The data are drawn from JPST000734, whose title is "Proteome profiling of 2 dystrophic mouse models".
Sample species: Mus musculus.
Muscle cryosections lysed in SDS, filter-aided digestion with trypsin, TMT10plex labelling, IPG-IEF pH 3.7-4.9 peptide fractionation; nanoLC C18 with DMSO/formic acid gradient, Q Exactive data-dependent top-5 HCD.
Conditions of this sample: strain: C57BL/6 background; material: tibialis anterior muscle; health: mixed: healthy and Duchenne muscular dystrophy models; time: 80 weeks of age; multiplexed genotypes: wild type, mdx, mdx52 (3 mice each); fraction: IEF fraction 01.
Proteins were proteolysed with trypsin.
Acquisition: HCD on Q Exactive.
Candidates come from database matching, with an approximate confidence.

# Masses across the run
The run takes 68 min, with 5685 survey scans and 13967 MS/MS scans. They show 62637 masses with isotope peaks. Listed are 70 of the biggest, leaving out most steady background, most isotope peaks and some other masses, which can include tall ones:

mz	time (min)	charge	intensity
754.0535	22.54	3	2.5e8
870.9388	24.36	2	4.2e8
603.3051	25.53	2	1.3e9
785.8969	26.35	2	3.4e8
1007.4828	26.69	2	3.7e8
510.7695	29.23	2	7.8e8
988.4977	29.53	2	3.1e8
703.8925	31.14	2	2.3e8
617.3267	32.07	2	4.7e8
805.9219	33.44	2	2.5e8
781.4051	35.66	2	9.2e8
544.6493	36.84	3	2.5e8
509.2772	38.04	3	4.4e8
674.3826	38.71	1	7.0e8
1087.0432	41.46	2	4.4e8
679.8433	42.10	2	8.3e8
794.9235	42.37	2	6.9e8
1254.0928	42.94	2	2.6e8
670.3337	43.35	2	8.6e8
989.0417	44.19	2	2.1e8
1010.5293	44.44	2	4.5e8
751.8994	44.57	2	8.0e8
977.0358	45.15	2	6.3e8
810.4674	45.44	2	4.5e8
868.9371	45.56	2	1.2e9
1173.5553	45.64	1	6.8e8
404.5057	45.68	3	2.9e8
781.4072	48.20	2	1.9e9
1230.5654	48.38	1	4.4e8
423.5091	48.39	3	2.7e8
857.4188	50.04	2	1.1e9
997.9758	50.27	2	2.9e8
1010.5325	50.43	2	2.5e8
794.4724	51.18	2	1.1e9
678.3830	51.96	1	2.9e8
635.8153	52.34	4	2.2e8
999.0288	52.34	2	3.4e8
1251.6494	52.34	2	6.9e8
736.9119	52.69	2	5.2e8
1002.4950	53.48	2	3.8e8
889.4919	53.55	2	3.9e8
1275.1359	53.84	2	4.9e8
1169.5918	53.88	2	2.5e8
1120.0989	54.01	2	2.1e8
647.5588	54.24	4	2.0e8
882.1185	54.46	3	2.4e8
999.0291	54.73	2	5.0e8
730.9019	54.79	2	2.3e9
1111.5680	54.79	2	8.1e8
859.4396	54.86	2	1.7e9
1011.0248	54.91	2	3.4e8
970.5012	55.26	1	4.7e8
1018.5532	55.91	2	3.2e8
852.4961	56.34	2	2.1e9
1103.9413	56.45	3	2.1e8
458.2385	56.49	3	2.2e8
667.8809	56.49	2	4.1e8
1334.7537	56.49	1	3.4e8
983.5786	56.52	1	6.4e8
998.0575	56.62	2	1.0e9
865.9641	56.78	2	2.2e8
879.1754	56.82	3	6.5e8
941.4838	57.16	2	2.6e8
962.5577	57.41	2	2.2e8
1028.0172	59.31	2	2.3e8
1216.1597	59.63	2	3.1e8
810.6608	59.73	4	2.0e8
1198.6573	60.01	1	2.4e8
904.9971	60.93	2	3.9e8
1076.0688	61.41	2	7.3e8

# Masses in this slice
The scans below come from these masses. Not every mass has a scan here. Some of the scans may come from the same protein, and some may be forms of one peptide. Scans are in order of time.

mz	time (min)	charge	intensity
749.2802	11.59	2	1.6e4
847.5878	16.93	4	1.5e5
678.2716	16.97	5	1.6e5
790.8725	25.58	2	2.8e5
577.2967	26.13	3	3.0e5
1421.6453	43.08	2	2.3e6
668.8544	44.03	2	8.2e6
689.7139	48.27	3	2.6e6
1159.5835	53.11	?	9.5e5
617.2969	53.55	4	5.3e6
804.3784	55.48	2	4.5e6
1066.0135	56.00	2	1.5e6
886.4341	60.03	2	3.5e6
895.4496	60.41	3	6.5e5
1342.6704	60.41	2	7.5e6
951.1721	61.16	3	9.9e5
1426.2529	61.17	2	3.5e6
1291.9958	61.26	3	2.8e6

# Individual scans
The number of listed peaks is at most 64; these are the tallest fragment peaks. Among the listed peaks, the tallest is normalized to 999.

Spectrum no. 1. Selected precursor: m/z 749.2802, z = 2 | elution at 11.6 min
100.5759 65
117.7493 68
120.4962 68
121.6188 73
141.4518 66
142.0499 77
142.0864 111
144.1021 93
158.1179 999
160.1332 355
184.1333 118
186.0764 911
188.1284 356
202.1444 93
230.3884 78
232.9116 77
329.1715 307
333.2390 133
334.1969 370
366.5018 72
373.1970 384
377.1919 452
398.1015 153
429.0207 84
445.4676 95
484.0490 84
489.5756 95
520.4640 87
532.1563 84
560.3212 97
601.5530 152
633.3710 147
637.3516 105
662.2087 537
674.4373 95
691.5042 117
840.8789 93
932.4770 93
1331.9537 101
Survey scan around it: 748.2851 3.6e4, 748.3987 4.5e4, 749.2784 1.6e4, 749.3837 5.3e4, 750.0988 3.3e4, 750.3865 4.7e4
Top candidate: unidentified

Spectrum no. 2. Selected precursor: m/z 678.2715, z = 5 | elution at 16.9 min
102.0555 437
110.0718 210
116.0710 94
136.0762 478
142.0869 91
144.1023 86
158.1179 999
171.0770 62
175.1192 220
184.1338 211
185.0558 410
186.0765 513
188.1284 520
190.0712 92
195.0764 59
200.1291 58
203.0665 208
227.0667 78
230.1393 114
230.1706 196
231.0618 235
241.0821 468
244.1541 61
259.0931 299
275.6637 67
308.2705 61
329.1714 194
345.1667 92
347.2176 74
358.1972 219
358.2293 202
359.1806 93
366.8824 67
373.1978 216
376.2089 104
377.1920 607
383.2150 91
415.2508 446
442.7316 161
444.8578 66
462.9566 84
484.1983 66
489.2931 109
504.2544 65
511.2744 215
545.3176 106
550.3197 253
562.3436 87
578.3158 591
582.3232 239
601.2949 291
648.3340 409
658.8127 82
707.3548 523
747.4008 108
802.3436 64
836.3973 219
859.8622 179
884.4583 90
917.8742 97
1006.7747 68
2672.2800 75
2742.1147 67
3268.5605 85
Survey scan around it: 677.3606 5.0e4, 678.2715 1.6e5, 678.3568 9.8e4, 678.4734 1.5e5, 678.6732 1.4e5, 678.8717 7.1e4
Top candidate: [TMT6plex]-QGYEEEEDDDDDDGDDDSTEHVHQAHR
Estimated confidence: confident
Fragment matches: y1 at 175.1192, y3 at 383.2150, y4 at 511.2744, y5 at 648.3340, y6 at 747.4008, y7 at 884.4583, y7^2 at 442.7316, y10^2 at 601.2949, y11^2 at 658.8127, y14^2 at 802.3436, y15^2 at 859.8622, b1 at 358.2293, b2 at 415.2508, b3 at 578.3158, b4 at 707.3548, b5 at 836.3973, a3 at 550.3197, imm. E at 102.0555, imm. H at 110.0718, imm. Y at 136.0762, cleaved tag at 230.1706

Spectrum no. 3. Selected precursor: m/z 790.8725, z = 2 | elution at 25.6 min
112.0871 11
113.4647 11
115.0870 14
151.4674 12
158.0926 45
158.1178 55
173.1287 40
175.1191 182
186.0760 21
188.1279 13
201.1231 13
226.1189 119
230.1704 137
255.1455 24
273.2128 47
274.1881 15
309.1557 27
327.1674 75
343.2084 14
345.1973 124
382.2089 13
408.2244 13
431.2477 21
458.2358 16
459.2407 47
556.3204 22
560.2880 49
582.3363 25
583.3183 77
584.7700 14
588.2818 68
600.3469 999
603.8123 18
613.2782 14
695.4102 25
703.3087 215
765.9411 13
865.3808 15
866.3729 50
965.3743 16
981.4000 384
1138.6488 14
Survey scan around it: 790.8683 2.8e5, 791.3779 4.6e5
Top candidate: [TMT6plex]-DNEDYDPQTVR
Estimated confidence: confident
Fragment matches: y1 at 175.1191, y2 at 274.1881, y5 at 600.3469, b1 at 345.1973, b2 at 459.2407, b3 at 588.2818, b4 at 703.3087, b5 at 866.3729, b6 at 981.4000, y1-17 at 158.0926, y5-18 at 582.3363, y5-17 at 583.3183, a2 at 431.2477, a3 at 560.2880, int. TV-28 at 173.1287, int. TV at 201.1231, int. PQ at 226.1189, int. PQT-18 at 309.1557, int. PQT at 327.1674, imm. R-17 at 112.0871, cleaved tag at 230.1704

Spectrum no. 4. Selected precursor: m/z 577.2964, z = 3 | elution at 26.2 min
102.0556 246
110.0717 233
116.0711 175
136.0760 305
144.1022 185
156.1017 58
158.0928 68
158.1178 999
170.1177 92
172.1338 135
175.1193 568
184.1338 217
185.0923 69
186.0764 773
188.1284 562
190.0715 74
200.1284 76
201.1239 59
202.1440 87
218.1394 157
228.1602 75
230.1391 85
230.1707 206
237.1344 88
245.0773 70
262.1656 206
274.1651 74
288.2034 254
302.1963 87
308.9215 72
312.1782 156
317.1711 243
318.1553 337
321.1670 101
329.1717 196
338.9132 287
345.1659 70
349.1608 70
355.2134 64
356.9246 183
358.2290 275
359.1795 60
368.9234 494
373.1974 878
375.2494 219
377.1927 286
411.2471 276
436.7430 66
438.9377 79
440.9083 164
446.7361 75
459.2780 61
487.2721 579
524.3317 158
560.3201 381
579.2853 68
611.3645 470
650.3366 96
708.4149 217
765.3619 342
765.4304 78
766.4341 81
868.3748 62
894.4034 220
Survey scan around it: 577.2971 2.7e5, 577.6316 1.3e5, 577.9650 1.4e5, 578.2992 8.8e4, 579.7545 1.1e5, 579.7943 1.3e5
Top candidate: [TMT6plex]-QEYDEAGPSIVHR
Estimated confidence: confident
Fragment matches: y1 at 175.1193, y2 at 312.1782, y3 at 411.2471, y4 at 524.3317, y5 at 611.3645, y6 at 708.4149, y7 at 765.4304, b1 at 358.2290, b2 at 487.2721, b3 at 650.3366, b4 at 765.3619, b5 at 894.4034, y1-17 at 158.0928, a2 at 459.2780, imm. E at 102.0556, imm. H at 110.0717, imm. Y at 136.0760, cleaved tag at 230.1707

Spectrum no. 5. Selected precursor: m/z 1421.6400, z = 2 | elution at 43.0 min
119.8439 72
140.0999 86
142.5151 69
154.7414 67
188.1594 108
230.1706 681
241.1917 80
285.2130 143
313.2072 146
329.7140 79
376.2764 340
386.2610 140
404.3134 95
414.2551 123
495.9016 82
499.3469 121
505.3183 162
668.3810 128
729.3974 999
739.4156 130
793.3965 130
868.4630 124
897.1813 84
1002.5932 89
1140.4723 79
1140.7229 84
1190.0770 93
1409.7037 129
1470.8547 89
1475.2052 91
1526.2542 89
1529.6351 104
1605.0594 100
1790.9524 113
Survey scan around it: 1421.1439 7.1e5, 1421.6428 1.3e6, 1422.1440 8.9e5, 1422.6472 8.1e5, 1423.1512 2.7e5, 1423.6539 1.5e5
Top candidate: not identified

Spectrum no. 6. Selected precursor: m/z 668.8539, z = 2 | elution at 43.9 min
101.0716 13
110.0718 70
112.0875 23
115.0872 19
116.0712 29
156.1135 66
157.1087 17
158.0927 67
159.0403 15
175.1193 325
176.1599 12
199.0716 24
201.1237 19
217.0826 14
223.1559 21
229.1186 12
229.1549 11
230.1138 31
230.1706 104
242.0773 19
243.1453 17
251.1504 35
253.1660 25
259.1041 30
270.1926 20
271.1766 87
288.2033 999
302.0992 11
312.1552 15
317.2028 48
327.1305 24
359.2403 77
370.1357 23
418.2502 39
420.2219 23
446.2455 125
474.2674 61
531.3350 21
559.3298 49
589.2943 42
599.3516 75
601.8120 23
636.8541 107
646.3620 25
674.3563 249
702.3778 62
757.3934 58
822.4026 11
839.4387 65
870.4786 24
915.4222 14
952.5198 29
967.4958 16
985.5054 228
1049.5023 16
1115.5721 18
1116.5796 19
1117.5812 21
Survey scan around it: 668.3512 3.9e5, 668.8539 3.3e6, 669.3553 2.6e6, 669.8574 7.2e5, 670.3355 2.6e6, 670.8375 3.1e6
Top candidate: [TMT6plex]-SELDM[Oxidation]LDIR
Estimated confidence: confident
Fragment matches: y1 at 175.1193, y2 at 288.2033, b1 at 317.2028, b2 at 446.2455, b3 at 559.3298, b4 at 674.3563, b7 at 1049.5023, y1-18 at 157.1087, y1-17 at 158.0927, y2-18 at 270.1926, y2-17 at 271.1766, y5-64 at 599.3516, b5-64 at 757.3934, b6-64 at 870.4786, b7-64 at 985.5054, a2 at 418.2502, a3 at 531.3350, a4 at 646.3620, parent-64^2 at 636.8541, int. LD-28 at 201.1237, int. LD at 229.1186, imm. R-17 at 112.0875, cleaved tag at 230.1706

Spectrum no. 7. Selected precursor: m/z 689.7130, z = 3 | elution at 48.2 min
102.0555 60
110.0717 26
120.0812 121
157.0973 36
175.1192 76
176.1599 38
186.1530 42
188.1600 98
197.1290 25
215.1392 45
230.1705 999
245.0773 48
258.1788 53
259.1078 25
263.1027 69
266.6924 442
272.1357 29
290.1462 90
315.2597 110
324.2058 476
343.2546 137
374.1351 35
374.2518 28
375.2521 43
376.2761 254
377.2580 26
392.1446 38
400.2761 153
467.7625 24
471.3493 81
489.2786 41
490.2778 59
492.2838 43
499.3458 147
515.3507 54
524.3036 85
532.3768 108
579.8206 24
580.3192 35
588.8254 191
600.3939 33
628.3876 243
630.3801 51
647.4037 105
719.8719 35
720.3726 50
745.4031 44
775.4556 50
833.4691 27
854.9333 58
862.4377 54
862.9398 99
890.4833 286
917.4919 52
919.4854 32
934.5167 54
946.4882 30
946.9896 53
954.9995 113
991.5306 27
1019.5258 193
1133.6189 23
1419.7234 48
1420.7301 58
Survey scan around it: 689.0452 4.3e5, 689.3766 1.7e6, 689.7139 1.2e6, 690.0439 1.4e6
Top candidate: [TMT6plex]-LGVEFDEITADDRK[TMT6plex] selected as M+1
Estimated confidence: fairly confident
Fragment matches: y1 at 376.2761, y2 at 532.3768, y2^2 at 266.6924, y3 at 647.4037, y3^2 at 324.2058, y5 at 833.4691, y6 at 934.5167, y6^2 at 467.7625, y7^2 at 524.3036, y8^2 at 588.8254, y10^2 at 719.8719, y13^2 at 862.4377, b1 at 343.2546, b2 at 400.2761, b3 at 499.3458, b4 at 628.3876, b5 at 775.4556, b6 at 890.4833, b7 at 1019.5258, b11 at 1419.7234, y2-17 at 515.3507, y2-17^2 at 258.1788, y3-17 at 630.3801, y4-17 at 745.4031, y6-17 at 917.4919, y8-18^2 at 579.8206, y10-18 at 1420.7301, a1 at 315.2597, a3 at 471.3493, a4 at 600.3939, a7 at 991.5306, int. GV at 157.0973, int. IT-18 at 197.1290, int. IT at 215.1392, int. DE at 245.0773, int. FD at 263.1027, int. DR at 272.1357, int. EFD-18 at 374.1351, int. EFD at 392.1446, imm. E at 102.0555, imm. F at 120.0812, cleaved tag at 230.1705, y8-18^2 isotope at 580.3192, y10^2 isotope at 720.3726, y13^2 isotope at 862.9398

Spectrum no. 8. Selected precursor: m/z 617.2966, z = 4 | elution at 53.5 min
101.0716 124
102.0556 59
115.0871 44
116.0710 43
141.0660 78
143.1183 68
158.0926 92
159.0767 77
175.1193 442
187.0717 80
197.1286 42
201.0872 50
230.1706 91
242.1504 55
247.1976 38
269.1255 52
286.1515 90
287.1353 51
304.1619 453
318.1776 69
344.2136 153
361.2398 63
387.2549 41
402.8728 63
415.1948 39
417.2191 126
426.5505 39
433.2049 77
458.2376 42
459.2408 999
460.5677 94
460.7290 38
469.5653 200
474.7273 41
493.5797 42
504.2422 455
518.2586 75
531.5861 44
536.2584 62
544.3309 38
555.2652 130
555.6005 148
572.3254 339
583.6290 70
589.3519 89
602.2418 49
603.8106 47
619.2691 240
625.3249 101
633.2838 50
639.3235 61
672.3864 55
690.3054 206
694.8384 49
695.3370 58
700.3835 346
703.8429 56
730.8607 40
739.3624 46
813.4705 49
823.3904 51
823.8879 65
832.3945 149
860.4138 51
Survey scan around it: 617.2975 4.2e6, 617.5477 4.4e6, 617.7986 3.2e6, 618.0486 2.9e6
Top candidate: [TMT6plex]-NDLQLQVQAEAEGLADAEER plus a calcium ion in place of two protons (+37.947 Da), site not determined
Estimated confidence: fairly confident
Fragment matches: y1 at 175.1193, y2 at 304.1619, y3 at 433.2049, y4 at 504.2422, y5 at 619.2691, y6 at 690.3054, y8 at 860.4138, b1 at 344.2136, b2 at 459.2408, b3 at 572.3254, b4 at 700.3835, b5 at 813.4705, y1-17 at 158.0926, y2-18 at 286.1515, y2-17 at 287.1353, y3-18 at 415.1948, y5-17 at 602.2418, a3 at 544.3309, a4 at 672.3864, int. EG-28 at 159.0767, int. EG at 187.0717, int. AE at 201.0872, int. LQ at 242.1504, imm. Q at 101.0716, imm. E at 102.0556, cleaved tag at 230.1706

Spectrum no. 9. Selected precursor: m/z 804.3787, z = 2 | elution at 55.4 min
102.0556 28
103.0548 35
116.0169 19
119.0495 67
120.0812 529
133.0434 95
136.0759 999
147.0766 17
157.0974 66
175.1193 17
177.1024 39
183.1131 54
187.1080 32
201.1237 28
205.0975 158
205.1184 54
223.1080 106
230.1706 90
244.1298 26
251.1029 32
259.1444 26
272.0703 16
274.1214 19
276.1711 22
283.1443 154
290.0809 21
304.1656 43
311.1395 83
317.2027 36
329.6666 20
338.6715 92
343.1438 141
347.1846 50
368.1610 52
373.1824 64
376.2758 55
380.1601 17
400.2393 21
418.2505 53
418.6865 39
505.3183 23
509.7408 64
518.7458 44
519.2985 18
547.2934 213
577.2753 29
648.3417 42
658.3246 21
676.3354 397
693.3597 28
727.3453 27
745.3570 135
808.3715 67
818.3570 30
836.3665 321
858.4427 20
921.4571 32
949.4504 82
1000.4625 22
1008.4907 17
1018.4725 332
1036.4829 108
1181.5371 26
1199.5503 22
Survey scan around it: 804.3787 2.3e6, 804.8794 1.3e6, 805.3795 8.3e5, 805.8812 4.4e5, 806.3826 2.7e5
Top candidate: [TMT6plex]-STEEC[Carbamidomethyl]LSYFGVS
Estimated confidence: confident
Fragment matches: y2 at 205.1184, b1 at 317.2027, b2 at 418.2505, b3 at 547.2934, b4 at 676.3354, b5 at 836.3665, b6 at 949.4504, b7 at 1036.4829, b8 at 1199.5503, y2-18 at 187.1080, y3-18 at 244.1298, b2-18 at 400.2393, b4-18 at 658.3246, b5-18 at 818.3570, b7-18 at 1018.4725, b8-18 at 1181.5371, a3 at 519.2985, a4 at 648.3417, a5 at 808.3715, a6 at 921.4571, a7 at 1008.4907, int. GV at 157.0974, int. FG-28 at 177.1024, int. LS-18 at 183.1131, int. LS at 201.1237, int. FG at 205.0975, int. SY-28 at 223.1080, int. SY at 251.1029, int. EC[Carbamidomethyl]-18 at 272.0703, int. C[Carbamidomethyl]L at 274.1214, int. YF-28 at 283.1443, int. EC[Carbamidomethyl] at 290.0809, int. FGV at 304.1656, int. YF at 311.1395, int. YFG at 368.1610, imm. E at 102.0556, imm. F at 120.0812, imm. C(cam) at 133.0434, imm. Y at 136.0759, cleaved tag at 230.1706

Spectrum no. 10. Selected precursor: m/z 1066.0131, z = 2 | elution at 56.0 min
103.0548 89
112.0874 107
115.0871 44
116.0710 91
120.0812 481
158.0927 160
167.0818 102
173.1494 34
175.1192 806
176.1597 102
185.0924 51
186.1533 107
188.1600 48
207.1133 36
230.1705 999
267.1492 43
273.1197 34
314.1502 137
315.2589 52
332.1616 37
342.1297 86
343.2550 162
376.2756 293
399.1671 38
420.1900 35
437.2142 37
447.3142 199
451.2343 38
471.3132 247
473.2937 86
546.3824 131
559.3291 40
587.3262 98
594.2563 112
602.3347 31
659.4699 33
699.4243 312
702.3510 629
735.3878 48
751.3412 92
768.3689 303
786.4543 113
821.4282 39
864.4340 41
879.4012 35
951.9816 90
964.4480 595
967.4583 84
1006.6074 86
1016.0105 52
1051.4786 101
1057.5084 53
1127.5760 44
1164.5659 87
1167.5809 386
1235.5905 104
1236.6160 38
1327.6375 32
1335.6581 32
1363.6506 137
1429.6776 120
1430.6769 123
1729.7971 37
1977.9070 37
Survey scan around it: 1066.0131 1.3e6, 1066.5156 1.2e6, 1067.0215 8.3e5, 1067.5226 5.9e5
Top candidate: [TMT6plex]-EK[Succinyl]DFDSLAQPSFFDR
Estimated confidence: fairly confident
Fragment matches: y1 at 175.1192, y3 at 437.2142, y6 at 768.3689, y8 at 967.4583, y10 at 1167.5809, y12 at 1429.6776, b2 at 587.3262, b3 at 702.3510, b5 at 964.4480, b6 at 1051.4786, b7 at 1164.5659, b8 at 1235.5905, b9 at 1363.6506, y1-17 at 158.0927, y2-17 at 273.1197, y3-17 at 420.1900, y6-17 at 751.3412, y7-17 at 879.4012, a2 at 559.3291, a9 at 1335.6581, parent-17^2 at 1057.5084, int. PS-18 at 167.0818, int. PS at 185.0924, int. PSF-18 at 314.1502, int. PSF at 332.1616, int. PSFFD at 594.2563, imm. R-17 at 112.0874, imm. F at 120.0812, cleaved tag at 230.1705, y12 isotope at 1430.6769

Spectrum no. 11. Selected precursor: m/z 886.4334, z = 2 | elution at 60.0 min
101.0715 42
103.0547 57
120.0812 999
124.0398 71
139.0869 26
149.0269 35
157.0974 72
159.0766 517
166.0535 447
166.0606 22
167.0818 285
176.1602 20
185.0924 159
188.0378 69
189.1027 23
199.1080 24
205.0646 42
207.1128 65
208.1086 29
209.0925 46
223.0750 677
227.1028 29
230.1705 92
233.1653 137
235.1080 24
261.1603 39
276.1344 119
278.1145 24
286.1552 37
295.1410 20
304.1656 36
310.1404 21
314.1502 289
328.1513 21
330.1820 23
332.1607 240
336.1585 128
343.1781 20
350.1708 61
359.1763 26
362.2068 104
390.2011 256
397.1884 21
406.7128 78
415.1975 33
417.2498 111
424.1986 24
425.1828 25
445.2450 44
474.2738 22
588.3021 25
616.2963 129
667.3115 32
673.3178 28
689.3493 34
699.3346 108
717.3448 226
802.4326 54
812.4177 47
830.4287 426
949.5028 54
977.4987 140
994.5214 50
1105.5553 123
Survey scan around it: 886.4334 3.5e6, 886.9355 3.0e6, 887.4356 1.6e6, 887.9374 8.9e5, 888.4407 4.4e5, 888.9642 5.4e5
Top candidate: [TMT6plex]-C[Carbamidomethyl]PETLFQPSFIGM[Oxidation]
Estimated confidence: confident
Fragment matches: y1 at 166.0535, y2 at 223.0750, y3 at 336.1585, y6 at 667.3115, b1 at 390.2011, b3 at 616.2963, b4 at 717.3448, b5 at 830.4287, b6 at 977.4987, b7 at 1105.5553, y2-64 at 159.0766, y2-18 at 205.0646, b4-18 at 699.3346, b5-18 at 812.4177, a1 at 362.2068, a3 at 588.3021, a4 at 689.3493, a5 at 802.4326, a6 at 949.5028, int. PS-28 at 157.0974, int. PS-18 at 167.0818, int. PS at 185.0924, int. PE-28 at 199.1080, int. SF-28 at 207.1128, int. PE-18 at 209.0925, int. PE at 227.1028, int. LF-28 at 233.1653, int. SF at 235.1080, int. LF at 261.1603, int. FQ at 276.1344, int. PET-18 at 310.1404, int. PSF-18 at 314.1502, int. PET at 328.1513, int. PSF at 332.1607, int. PSFI at 445.2450, imm. Q at 101.0715, imm. F at 120.0812, cleaved tag at 230.1705

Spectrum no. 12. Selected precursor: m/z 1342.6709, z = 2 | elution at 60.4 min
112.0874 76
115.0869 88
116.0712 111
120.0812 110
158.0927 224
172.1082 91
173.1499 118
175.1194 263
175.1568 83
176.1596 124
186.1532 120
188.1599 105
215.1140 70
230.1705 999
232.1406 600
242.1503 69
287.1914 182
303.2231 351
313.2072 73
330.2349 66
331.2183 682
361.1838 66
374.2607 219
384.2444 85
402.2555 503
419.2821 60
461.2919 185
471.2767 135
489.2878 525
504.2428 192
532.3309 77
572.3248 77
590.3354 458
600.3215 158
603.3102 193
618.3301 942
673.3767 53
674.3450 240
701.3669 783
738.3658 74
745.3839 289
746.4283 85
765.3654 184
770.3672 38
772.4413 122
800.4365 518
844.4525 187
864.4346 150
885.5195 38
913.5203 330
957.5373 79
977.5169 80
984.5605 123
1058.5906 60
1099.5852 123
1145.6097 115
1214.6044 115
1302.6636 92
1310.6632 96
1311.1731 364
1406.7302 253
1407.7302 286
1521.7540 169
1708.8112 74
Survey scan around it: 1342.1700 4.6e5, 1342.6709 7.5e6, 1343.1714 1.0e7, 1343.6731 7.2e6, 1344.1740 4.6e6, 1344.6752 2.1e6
Top candidate: [TMT6plex]-TASEM[Oxidation]VLADDNFSTIVAAVE[Methyl]EGR
Estimated confidence: fairly confident
Fragment matches: y1 at 175.1194, y2 at 232.1406, y3 at 361.1838, y4 at 504.2428, y5 at 603.3102, y6 at 674.3450, y7 at 745.3839, y8 at 844.4525, y9 at 957.5373, y10 at 1058.5906, y11 at 1145.6097, y13 at 1406.7302, y14 at 1521.7540, b1 at 331.2183, b2 at 402.2555, b3 at 489.2878, b4 at 618.3301, b5 at 765.3654, b6 at 864.4346, b7 at 977.5169, y1-17 at 158.0927, y2-17 at 215.1140, b2-18 at 384.2444, b3-18 at 471.2767, b4-18 at 600.3215, b5-64 at 701.3669, b6-64 at 800.4365, b7-64 at 913.5203, b8-64 at 984.5605, b9-64 at 1099.5852, b10-64 at 1214.6044, a1 at 303.2231, a2 at 374.2607, a3 at 461.2919, a4 at 590.3354, parent-64^2 at 1310.6632, int. VAA at 242.1503, imm. R-17 at 112.0874, imm. F at 120.0812, cleaved tag at 230.1705, y13 isotope at 1407.7302

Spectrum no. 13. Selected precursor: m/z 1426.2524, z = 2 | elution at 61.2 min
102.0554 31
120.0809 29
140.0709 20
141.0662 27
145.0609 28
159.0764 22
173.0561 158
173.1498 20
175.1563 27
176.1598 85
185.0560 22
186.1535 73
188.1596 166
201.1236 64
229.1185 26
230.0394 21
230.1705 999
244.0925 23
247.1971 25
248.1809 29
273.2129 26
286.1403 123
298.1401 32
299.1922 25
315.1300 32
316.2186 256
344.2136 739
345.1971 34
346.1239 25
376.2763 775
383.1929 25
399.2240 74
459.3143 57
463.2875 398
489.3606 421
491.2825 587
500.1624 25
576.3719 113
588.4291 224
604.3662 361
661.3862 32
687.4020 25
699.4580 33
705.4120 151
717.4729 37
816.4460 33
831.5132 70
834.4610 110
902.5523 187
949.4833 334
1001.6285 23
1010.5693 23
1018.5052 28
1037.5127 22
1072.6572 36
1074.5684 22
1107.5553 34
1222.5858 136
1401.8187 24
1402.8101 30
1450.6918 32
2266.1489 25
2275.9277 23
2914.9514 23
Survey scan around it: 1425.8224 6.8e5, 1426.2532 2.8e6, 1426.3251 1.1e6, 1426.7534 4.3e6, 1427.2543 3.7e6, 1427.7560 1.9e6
Top candidate: [TMT6plex]-NFLTEDSADLDSIEAVANEVLK[TMT6plex]
Estimated confidence: confident
Fragment matches: y1 at 376.2763, y2 at 489.3606, y3 at 588.4291, y4 at 717.4729, y5 at 831.5132, y6 at 902.5523, y7 at 1001.6285, y8 at 1072.6572, y11 at 1401.8187, b1 at 344.2136, b2 at 491.2825, b3 at 604.3662, b4 at 705.4120, b5 at 834.4610, b6 at 949.4833, b8 at 1107.5553, b9 at 1222.5858, b11 at 1450.6918, y4-18 at 699.4580, b4-18 at 687.4020, b5-18 at 816.4460, b7-18 at 1018.5052, a1 at 316.2186, a2 at 463.2875, a3 at 576.3719, int. SA-18 at 141.0662, int. SA at 159.0764, int. SI at 201.1236, int. DL at 229.1185, int. NE at 244.0925, int. ANE at 315.1300, int. TED at 346.1239, imm. E at 102.0554, imm. F at 120.0809, cleaved tag at 230.1705, y11 isotope at 1402.8101

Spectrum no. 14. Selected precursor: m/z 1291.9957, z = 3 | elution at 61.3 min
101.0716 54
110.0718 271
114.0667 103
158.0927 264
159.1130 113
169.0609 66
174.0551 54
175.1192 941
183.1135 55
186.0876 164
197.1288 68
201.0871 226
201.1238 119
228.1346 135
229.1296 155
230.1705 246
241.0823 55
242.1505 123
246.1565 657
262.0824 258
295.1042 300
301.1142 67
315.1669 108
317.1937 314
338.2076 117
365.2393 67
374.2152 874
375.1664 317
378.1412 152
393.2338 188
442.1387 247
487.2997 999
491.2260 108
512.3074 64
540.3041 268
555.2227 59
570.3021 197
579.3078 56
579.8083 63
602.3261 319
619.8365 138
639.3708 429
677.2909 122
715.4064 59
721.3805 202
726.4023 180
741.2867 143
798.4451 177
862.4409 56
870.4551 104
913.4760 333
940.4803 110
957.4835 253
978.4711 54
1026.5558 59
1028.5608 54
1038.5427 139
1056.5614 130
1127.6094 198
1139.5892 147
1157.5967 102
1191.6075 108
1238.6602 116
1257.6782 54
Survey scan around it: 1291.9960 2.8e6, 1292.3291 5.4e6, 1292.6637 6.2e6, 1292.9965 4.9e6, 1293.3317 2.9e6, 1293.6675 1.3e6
Top candidate: [TMT6plex]-YFVSSGSVTVNADSSVQLLAEEAVTLDM[Oxidation]LDLGAAR
Estimated confidence: confident
Fragment matches: y1 at 175.1192, y2 at 246.1565, y3 at 317.1937, y4 at 374.2152, y5 at 487.2997, y6 at 602.3261, y7 at 715.4064, y8 at 862.4409, y11 at 1191.6075, b1 at 393.2338, b2 at 540.3041, b3 at 639.3708, b4 at 726.4023, b6 at 870.4551, b7 at 957.4835, b8 at 1056.5614, b9 at 1157.5967, y1-17 at 158.0927, y2-17 at 229.1296, y8-64 at 798.4451, y9-64 at 913.4760, y10-64 at 1026.5558, y11-64 at 1127.6094, b8-18 at 1038.5427, b9-18 at 1139.5892, b10-18 at 1238.6602, a1 at 365.2393, a2 at 512.3074, a8 at 1028.5608, int. VT-18 at 183.1135, int. NA at 186.0876, int. AE at 201.0871, int. VT at 201.1238, int. VQ at 228.1346, int. QL at 242.1505, int. NAD at 301.1142, int. TVN at 315.1669, imm. Q at 101.0716, cleaved tag at 230.1705

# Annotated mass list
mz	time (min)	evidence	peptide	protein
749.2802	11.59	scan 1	unknown	-
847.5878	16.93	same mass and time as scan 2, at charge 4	[TMT6plex]-QGYEEEEDDDDDDGDDDSTEHVHQAHR	Hrc
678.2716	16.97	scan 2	[TMT6plex]-QGYEEEEDDDDDDGDDDSTEHVHQAHR	Hrc
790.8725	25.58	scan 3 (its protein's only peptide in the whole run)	[TMT6plex]-DNEDYDPQTVR	Usp9x (rests on one peptide)
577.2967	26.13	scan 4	[TMT6plex]-QEYDEAGPSIVHR	Acta1 (or a close relative)
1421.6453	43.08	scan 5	unknown	-
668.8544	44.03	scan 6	[TMT6plex]-SELDM[Oxidation]LDIR	Anxa6
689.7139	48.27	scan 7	[TMT6plex]-LGVEFDEITADDRK[TMT6plex] selected as M+1	Fabp4
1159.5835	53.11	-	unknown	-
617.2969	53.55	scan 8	[TMT6plex]-NDLQLQVQAEAEGLADAEER + a calcium ion in place of two protons (+37.947 Da) (site open)	Myh2
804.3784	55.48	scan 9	[TMT6plex]-STEEC[Carbamidomethyl]LSYFGVS	Atp2a1
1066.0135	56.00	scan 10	[TMT6plex]-EK[Succinyl]DFDSLAQPSFFDR	Col6a2
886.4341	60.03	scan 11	[TMT6plex]-C[Carbamidomethyl]PETLFQPSFIGM[Oxidation]	Acta1 (or a close relative)
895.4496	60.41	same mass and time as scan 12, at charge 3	[TMT6plex]-TASEM[Oxidation]VLADDNFSTIVAAVE[Methyl]EGR	Atp2a1 (or a close relative)
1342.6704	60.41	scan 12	[TMT6plex]-TASEM[Oxidation]VLADDNFSTIVAAVE[Methyl]EGR	Atp2a1 (or a close relative)
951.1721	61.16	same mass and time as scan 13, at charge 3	[TMT6plex]-NFLTEDSADLDSIEAVANEVLK[TMT6plex]	Lamb1
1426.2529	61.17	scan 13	[TMT6plex]-NFLTEDSADLDSIEAVANEVLK[TMT6plex]	Lamb1
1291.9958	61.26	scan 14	[TMT6plex]-YFVSSGSVTVNADSSVQLLAEEAVTLDM[Oxidation]LDLGAAR	Atp5f1d

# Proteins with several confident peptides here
- Scans 4 and 11: 2 peptides of Actin, alpha skeletal muscle (Acta1, P68134). These scans cover residues 259-271 and 362-374 of its 377 residues. Each could also come from a close relative.
- Scans 9 and 12: 2 peptides of Sarcoplasmic/endoplasmic reticulum calcium ATPase 1 (Atp2a1, Q8R429). These scans cover residues 8-19 and 729-751 of its 994 residues. 1 of the peptides could also come from a close relative.